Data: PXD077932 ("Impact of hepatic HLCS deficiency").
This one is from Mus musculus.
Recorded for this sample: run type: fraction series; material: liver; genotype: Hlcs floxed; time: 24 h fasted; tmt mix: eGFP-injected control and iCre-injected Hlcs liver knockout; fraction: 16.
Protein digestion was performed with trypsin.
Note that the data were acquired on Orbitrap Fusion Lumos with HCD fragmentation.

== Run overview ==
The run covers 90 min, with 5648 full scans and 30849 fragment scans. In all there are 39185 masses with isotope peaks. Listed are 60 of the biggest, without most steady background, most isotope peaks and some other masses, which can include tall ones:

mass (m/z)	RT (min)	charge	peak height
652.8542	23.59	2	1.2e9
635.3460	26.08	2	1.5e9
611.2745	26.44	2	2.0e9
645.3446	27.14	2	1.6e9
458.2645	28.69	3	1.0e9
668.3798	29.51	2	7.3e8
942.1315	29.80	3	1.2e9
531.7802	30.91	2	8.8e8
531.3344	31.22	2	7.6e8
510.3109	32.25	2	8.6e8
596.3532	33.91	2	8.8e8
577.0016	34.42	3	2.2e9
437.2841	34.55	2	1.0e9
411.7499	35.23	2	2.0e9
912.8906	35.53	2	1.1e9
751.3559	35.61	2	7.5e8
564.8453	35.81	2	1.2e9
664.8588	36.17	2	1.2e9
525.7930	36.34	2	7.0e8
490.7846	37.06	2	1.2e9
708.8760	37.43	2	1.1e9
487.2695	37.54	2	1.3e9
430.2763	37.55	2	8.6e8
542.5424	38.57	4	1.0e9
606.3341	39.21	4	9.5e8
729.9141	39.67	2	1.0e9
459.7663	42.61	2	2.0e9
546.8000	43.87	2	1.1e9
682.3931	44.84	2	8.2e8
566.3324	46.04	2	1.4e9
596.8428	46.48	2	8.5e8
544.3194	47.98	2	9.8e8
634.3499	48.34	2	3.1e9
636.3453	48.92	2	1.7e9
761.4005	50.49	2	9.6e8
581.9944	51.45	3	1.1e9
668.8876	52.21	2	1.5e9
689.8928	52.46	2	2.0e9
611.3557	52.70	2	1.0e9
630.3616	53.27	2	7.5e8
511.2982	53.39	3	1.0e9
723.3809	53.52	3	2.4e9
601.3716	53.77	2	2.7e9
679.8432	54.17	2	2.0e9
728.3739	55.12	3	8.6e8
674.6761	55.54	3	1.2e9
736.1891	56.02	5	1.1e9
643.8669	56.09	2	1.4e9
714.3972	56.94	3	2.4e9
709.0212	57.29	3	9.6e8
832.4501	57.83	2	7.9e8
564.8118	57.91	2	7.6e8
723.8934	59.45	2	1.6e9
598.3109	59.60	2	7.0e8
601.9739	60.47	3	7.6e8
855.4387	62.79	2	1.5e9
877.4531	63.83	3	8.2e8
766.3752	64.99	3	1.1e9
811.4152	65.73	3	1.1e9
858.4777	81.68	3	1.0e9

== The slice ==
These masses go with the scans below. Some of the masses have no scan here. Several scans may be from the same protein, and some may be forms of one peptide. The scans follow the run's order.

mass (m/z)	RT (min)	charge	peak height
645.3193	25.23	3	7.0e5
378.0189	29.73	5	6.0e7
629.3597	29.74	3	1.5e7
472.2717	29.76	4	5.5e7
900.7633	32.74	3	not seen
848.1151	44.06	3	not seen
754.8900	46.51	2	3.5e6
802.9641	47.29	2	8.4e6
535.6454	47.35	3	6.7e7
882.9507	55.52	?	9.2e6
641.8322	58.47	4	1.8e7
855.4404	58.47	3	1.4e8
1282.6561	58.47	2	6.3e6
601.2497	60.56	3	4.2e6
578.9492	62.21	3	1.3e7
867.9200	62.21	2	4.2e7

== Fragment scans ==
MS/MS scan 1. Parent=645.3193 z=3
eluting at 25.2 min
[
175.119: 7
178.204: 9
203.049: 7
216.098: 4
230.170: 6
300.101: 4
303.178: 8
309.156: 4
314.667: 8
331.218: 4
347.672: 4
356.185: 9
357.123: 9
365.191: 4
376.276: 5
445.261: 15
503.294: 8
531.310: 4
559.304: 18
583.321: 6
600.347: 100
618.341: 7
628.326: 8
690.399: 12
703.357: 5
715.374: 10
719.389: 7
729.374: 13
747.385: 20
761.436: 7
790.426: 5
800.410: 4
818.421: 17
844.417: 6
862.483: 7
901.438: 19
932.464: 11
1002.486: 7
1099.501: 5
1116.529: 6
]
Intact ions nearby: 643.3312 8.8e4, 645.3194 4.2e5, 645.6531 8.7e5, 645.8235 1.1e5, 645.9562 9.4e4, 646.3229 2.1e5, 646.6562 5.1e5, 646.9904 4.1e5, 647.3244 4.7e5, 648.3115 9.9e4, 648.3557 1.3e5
Ion assignments: y1 175.119; y2 303.178; y4 503.294; y5 600.347; y6 715.374; y7 844.417; y8 901.438; y9 1002.486; y10 1116.529; b1 331.218; b2 445.261; b3 559.304; b5 747.385; b6 818.421; b7 932.464; y5-NH3 583.321; y10-NH3 1099.501; b4-H2O 628.326; b5-H2O 729.374; b6-H2O 800.410; a3 531.310; a5 719.389; a6 790.426; int. NT 216.098; intact tag 230.170
Proposed sequence: (+229.16)-TNNSTANTGEDPSLQR, 99%
Protein: BAR/IMD domain-containing adapter protein 2-like 1 (Baiap2l1, Q9DBJ3)

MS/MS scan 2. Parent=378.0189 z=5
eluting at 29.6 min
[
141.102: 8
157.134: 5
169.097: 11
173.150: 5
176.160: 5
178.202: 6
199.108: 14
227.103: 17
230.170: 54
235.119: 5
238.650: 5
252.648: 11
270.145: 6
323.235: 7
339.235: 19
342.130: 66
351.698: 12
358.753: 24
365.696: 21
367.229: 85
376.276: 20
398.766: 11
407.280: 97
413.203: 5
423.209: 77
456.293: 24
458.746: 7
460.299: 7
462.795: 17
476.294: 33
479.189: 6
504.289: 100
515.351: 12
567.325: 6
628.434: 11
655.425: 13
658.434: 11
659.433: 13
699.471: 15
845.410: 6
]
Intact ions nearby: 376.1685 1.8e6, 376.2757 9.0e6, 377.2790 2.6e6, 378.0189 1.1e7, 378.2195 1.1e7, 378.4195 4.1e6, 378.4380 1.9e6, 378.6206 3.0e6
Ion assignments: y1 376.276; y3++ 323.235; y4++ 358.753; y5++ 407.280; b1 367.229; b2 504.289; b2++ 252.648; b4++ 365.696; b5 845.410; b5++ 423.209; y2-NH3 515.351; y3-NH3 628.434; y4-NH3 699.471; y5-NH3++ 398.766; y6-H2O++ 462.795; a1 339.235; a2 476.294; int. PA-CO 141.102; int. PA 169.097; int. PE-CO 199.108; int. PE 227.103; int. HP 235.119; int. PED 342.130; int. HPED 479.189; intact tag 230.170
Proposed sequence: (+229.16)-HHPEDVEPALRK(+229.16), 99%
Protein: Aldo-keto reductase family 1 member A1 (Akr1a1, Q9JII6)

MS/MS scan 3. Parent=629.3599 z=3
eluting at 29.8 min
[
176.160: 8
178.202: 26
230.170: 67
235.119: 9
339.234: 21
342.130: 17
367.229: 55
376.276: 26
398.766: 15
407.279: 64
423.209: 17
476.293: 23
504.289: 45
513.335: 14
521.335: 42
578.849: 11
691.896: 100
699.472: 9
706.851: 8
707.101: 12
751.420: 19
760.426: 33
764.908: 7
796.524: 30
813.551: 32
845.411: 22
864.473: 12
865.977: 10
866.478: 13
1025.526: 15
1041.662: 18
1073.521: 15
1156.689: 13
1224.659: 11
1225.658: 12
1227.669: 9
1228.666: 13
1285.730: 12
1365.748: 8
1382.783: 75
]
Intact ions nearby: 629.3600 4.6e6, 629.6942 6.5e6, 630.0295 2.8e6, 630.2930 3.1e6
The same neutral mass as scan 2, at another charge and at about the same time. The peaks in common include that scan's b1, b2, b5, b5++, y1 and y5++.
Ion assignments: y1 376.276; y5 813.551; y5++ 407.279; y7 1041.662; y7++ 521.335; y8 1156.689; y8++ 578.849; y9 1285.730; y10 1382.783; y10++ 691.896; y11++ 760.426; b1 367.229; b2 504.289; b5 845.411; b5++ 423.209; b7 1073.521; y4-NH3 699.472; y5-NH3 796.524; y5-NH3++ 398.766; y10-NH3 1365.748; y11-H2O++ 751.420; a1 339.234; a2 476.293; int. HP 235.119; int. PED 342.130; intact tag 230.170
Proposed sequence: (+229.16)-HHPEDVEPALRK(+229.16), 99%
Protein: Aldo-keto reductase family 1 member A1 (Akr1a1, Q9JII6)

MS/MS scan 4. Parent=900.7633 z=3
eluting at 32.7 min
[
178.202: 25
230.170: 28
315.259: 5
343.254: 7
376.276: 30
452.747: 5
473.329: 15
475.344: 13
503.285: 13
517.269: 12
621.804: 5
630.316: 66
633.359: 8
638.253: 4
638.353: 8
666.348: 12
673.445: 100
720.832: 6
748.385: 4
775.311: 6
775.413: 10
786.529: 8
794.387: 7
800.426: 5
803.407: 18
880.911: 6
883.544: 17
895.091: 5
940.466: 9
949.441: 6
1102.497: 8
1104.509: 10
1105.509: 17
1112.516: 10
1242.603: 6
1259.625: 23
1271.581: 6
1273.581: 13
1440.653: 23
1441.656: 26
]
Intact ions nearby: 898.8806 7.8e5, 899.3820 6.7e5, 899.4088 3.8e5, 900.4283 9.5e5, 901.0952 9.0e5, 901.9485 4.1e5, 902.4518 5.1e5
Ion assignments: y1 376.276; y2 473.329; y3 633.359; y4 748.385; y5++ 452.747; y6++ 517.269; y8 1259.625; y8++ 630.316; y11++ 794.387; b1 343.254; b2 503.285; b3 666.348; b4 803.407; b5 940.466; b7 1112.516; b10 1440.653; b10++ 720.832; y8-NH3 1242.603; y8-NH3++ 621.804; a1 315.259; a3 638.353; a4 775.413; intact tag 230.170; b10 isotope 1441.656
Proposed sequence: (+229.16)-IC(+57.02)YHHGDNVDPEERDC(+57.02)PK(+229.16) as its M+1 isotope, 99%
Protein: Peroxisomal sarcosine oxidase (Pipox, Q9D826)

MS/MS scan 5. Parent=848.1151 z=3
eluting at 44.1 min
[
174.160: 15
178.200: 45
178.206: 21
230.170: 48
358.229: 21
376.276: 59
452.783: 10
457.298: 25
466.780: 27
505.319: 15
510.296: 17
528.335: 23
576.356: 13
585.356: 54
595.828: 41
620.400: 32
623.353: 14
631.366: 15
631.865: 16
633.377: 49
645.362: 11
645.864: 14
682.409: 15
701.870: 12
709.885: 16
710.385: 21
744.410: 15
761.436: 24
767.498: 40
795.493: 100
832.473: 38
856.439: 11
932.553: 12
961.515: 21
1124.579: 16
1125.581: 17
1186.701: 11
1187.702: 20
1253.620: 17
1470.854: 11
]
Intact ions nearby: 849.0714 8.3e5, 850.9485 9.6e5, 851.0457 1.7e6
Ion assignments: y1 376.276; y2 505.319; y3 576.356; y4 633.377; y5 761.436; y6 832.473; y7 961.515; y8 1124.579; y9 1253.620; b1 358.229; b2 457.298; b3 528.335; b4 585.356; b5 682.409; b6 795.493; b7 932.553; b7++ 466.780; b8++ 510.296; b10++ 595.828; b11++ 645.362; b12++ 709.885; y5-NH3 744.410; a6 767.498; intact tag 230.170; b11++ isotope 645.864; b12++ isotope 710.385; y8 isotope 1125.581
Proposed sequence: (+229.16)-QVAGPLHSNGVEYEAQGAEK(+229.16), 99%
Protein: Sodium-coupled neutral amino acid transporter 4 (Slc38a4, Q8R1S9)

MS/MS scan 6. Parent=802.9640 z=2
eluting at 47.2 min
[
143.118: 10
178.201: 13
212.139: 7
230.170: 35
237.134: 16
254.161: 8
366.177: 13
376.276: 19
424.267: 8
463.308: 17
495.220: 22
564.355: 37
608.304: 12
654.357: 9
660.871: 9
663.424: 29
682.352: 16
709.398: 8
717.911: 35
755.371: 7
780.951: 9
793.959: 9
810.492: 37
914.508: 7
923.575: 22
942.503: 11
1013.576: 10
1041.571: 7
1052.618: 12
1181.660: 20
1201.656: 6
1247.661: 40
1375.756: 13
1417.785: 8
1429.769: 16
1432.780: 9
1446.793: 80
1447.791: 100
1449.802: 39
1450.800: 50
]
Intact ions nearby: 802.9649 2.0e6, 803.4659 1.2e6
Ion assignments: y1 376.276; y2 463.308; y3 564.355; y4 663.424; y5 810.492; y6 923.575; y7 1052.618; y8 1181.660; y10++ 717.911; b4 424.267; b6 682.352; b8 942.503; b9 1041.571; y9-NH3++ 660.871; y10-NH3 1417.785; y10-NH3++ 709.398; a2 143.118; a6 654.357; a8 914.508; a9 1013.576; prec-H2O++ 793.959; intact tag 230.170
Proposed sequence: AVPREELFVTSK(+229.16), 99%
Protein: Aldo-keto reductase family 1 member A1 (Akr1a1, Q9JII6)

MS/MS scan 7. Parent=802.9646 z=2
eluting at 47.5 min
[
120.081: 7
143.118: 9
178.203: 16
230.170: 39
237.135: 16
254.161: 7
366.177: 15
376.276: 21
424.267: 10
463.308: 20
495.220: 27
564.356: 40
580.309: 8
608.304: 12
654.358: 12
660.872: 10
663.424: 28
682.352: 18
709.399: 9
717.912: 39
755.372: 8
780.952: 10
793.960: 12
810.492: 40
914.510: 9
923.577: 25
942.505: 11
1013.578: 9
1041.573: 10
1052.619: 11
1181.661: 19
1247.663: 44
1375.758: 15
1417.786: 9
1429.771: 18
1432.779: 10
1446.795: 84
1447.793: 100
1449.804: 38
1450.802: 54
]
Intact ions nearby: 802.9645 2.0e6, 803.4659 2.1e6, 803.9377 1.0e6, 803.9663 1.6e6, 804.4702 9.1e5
The same precursor as scan 6 and at about the same time. The peaks in common include that scan's y2, y3, y4, y5, y6, y7, y8 and y10++.
Ion assignments: y1 376.276; y2 463.308; y3 564.356; y4 663.424; y5 810.492; y6 923.577; y7 1052.619; y8 1181.661; y10++ 717.912; b4 424.267; b6 682.352; b8 942.505; b9 1041.573; y9-NH3++ 660.872; y10-NH3 1417.786; y10-NH3++ 709.399; a2 143.118; a6 654.358; a8 914.510; a9 1013.578; prec-H2O++ 793.960; immonium F 120.081; intact tag 230.170
Proposed sequence: AVPREELFVTSK(+229.16), 99%
Protein: Aldo-keto reductase family 1 member A1 (Akr1a1, Q9JII6)

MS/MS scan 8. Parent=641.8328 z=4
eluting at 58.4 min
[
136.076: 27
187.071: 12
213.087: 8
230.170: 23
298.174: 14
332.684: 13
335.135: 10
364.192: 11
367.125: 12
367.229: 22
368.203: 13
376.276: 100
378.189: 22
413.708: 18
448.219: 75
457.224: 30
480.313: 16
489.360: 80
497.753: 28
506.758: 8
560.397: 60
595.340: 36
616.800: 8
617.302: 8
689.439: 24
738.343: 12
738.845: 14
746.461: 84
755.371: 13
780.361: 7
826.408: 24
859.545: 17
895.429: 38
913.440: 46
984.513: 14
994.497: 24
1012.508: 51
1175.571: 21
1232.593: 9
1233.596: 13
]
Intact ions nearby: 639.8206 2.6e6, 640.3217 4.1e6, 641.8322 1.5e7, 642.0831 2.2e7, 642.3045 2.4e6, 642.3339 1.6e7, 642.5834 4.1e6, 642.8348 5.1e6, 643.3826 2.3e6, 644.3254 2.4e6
Ion assignments: y1 376.276; y2 489.360; y3 560.397; y4 689.439; y5 746.461; y6 859.545; b1 367.229; b2 480.313; b3 595.340; b3++ 298.174; b4 755.371; b4++ 378.189; b5 826.408; b5++ 413.708; b6 913.440; b6++ 457.224; b7 1012.508; b7++ 506.758; b8 1175.571; b9 1232.593; b9++ 616.800; b11++ 738.343; b6-H2O 895.429; b6-H2O++ 448.219; b7-H2O 994.497; b7-H2O++ 497.753; b12-NH3++ 780.361; a7 984.513; int. GE 187.071; int. YGN 335.135; immonium Y 136.076; intact tag 230.170; b9++ isotope 617.302; b11++ isotope 738.845; b9 isotope 1233.596
Proposed sequence: (+229.16)-HIDC(+57.02)ASVYGNETEIGEALK(+229.16), 99%
Protein: Aldo-keto reductase family 1 member A1 (Akr1a1, Q9JII6)

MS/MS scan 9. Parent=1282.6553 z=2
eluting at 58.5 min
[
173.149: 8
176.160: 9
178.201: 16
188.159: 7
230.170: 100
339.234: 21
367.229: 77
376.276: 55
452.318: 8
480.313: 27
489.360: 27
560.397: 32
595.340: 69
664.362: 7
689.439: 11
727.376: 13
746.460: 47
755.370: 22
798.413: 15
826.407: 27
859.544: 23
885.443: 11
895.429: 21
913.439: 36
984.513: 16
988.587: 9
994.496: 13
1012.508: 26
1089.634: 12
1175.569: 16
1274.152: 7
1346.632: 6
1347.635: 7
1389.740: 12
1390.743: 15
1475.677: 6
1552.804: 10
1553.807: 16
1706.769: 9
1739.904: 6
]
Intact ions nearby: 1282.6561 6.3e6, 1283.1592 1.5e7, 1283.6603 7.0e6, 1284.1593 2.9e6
The same neutral mass as scan 8, in a different charge state and at about the same time. Recurring here: scan 8's b7, b8, y1, y2, y3, y4, y5 and y6.
Ion assignments: y1 376.276; y2 489.360; y3 560.397; y4 689.439; y5 746.460; y6 859.544; y7 988.587; y8 1089.634; y11 1389.740; y12 1552.804; b1 367.229; b2 480.313; b3 595.340; b4 755.370; b5 826.407; b6 913.439; b7 1012.508; b8 1175.569; b10 1346.632; b11 1475.677; b6-H2O 895.429; b7-H2O 994.496; a1 339.234; a2 452.318; a4 727.376; a5 798.413; a6 885.443; a7 984.513; prec-NH3++ 1274.152; intact tag 230.170; b10 isotope 1347.635; y11 isotope 1390.743; y12 isotope 1553.807
Proposed sequence: (+229.16)-HIDC(+57.02)ASVYGNETEIGEALK(+229.16), 99%
Protein: Aldo-keto reductase family 1 member A1 (Akr1a1, Q9JII6)

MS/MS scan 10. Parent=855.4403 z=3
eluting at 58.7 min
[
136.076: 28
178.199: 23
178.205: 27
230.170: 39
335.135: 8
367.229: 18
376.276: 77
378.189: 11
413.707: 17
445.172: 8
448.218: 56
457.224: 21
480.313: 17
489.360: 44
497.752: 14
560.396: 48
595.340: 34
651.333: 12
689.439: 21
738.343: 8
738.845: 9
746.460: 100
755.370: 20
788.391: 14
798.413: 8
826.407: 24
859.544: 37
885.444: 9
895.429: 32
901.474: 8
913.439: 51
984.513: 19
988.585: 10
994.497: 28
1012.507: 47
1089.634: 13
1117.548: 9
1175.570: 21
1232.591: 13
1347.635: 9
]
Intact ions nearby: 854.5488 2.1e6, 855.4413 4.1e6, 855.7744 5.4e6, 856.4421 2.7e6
The same neutral mass as scan 8, in a different charge state and at about the same time. The peaks in common include that scan's b9, b11++, y1, y2, y3, y4, y5 and y6.
Ion assignments: y1 376.276; y2 489.360; y3 560.396; y4 689.439; y5 746.460; y6 859.544; y7 988.585; y8 1089.634; b1 367.229; b2 480.313; b3 595.340; b4 755.370; b4++ 378.189; b5 826.407; b5++ 413.707; b6 913.439; b6++ 457.224; b7 1012.507; b8 1175.570; b9 1232.591; b11++ 738.343; b6-H2O 895.429; b6-H2O++ 448.218; b7-H2O 994.497; b7-H2O++ 497.752; a5 798.413; a6 885.444; a7 984.513; int. YGN 335.135; immonium Y 136.076; intact tag 230.170; b11++ isotope 738.845
Proposed sequence: (+229.16)-HIDC(+57.02)ASVYGNETEIGEALK(+229.16), 99%
Protein: Aldo-keto reductase family 1 member A1 (Akr1a1, Q9JII6)

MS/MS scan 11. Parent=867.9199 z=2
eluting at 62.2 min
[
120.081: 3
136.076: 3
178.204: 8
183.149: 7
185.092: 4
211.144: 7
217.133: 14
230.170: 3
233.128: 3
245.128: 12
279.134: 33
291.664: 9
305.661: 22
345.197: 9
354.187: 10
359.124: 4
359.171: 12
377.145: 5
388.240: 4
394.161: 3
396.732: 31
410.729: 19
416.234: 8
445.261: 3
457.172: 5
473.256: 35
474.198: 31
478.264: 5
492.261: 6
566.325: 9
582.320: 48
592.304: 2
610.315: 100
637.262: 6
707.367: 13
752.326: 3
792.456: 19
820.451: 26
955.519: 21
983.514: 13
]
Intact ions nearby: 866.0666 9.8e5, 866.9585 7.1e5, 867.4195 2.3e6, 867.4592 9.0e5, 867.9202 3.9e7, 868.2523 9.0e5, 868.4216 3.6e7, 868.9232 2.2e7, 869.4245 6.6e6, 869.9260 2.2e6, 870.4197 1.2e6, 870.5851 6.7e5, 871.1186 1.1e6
Ion assignments: y2 279.134; y3 394.161; y6 752.326; b1 345.197; b2 416.234; b3 473.256; b4 610.315; b5 707.367; b6 820.451; b6++ 410.729; b7 983.514; b7++ 492.261; y5-H2O 637.262; b4-H2O 592.304; a2 388.240; a3 445.261; a4 582.320; a6 792.456; a7 955.519; int. PL-CO 183.149; int. PL 211.144; int. PF-CO 217.133; int. PF 245.128; int. PFN 359.171; int. FND 377.145; int. PFND 474.198; immonium F 120.081; immonium Y 136.076; intact tag 230.170
Proposed sequence: (+229.16)-DAGHPLYPFNDPY, 99%
Protein: Aldo-keto reductase family 1 member A1 (Akr1a1, Q9JII6)

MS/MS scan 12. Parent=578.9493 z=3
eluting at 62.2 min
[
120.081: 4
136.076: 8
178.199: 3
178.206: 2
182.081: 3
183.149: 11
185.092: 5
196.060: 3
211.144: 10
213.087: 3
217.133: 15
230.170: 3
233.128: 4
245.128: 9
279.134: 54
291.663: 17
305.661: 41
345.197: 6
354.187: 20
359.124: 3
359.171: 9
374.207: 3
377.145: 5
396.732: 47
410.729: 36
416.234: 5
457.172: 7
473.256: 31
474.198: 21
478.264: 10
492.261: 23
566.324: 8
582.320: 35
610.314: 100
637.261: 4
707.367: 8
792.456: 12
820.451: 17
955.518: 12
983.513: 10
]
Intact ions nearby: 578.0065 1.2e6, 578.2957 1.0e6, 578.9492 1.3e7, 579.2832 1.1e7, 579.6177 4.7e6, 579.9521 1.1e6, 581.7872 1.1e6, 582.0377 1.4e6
Same neutral mass as scan 11, in a different charge state and at about the same time. Recurring here: that scan's b3, b4, b5, b6, b6++, b7, b7++ and y2.
Ion assignments: y1 182.081; y2 279.134; b1 345.197; b2 416.234; b3 473.256; b4 610.314; b4++ 305.661; b5 707.367; b5++ 354.187; b6 820.451; b6++ 410.729; b7 983.513; b7++ 492.261; y5-H2O 637.261; a4 582.320; a6 792.456; a7 955.518; int. PL-CO 183.149; int. DP-CO 185.092; int. PL 211.144; int. DP 213.087; int. PF-CO 217.133; int. PF 245.128; int. PFN 359.171; int. PLY 374.207; int. FND 377.145; int. PFND 474.198; immonium F 120.081; immonium Y 136.076; intact tag 230.170
Proposed sequence: (+229.16)-DAGHPLYPFNDPY, 99%
Protein: Aldo-keto reductase family 1 member A1 (Akr1a1, Q9JII6)

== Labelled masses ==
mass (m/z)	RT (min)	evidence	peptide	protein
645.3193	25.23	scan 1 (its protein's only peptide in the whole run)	(+229.16)-TNNSTANTGEDPSLQR	Baiap2l1 (rests on one peptide)
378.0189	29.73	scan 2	(+229.16)-HHPEDVEPALRK(+229.16)	Akr1a1
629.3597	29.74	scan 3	(+229.16)-HHPEDVEPALRK(+229.16)	Akr1a1
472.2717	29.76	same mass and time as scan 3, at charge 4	(+229.16)-HHPEDVEPALRK(+229.16)	Akr1a1
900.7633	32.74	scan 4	(+229.16)-IC(+57.02)YHHGDNVDPEERDC(+57.02)PK(+229.16) as its M+1 isotope	Pipox
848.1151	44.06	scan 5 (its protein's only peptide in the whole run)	(+229.16)-QVAGPLHSNGVEYEAQGAEK(+229.16)	Slc38a4 (rests on one peptide)
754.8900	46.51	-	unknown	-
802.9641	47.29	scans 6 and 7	AVPREELFVTSK(+229.16)	Akr1a1
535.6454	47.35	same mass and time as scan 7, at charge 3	AVPREELFVTSK(+229.16)	Akr1a1
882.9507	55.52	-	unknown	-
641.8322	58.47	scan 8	(+229.16)-HIDC(+57.02)ASVYGNETEIGEALK(+229.16)	Akr1a1
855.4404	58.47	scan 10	(+229.16)-HIDC(+57.02)ASVYGNETEIGEALK(+229.16)	Akr1a1
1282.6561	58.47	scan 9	(+229.16)-HIDC(+57.02)ASVYGNETEIGEALK(+229.16)	Akr1a1
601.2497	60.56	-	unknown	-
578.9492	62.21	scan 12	(+229.16)-DAGHPLYPFNDPY	Akr1a1
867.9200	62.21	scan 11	(+229.16)-DAGHPLYPFNDPY	Akr1a1

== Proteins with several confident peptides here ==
- Scans 2, 3, 6, 7, 8, 9, 10, 11 and 12: 4 peptides of Aldo-keto reductase family 1 member A1 (Akr1a1, Q9JII6). These scans cover residues 43-61, 69-80, 86-97 and 313-325 of its 325 residues.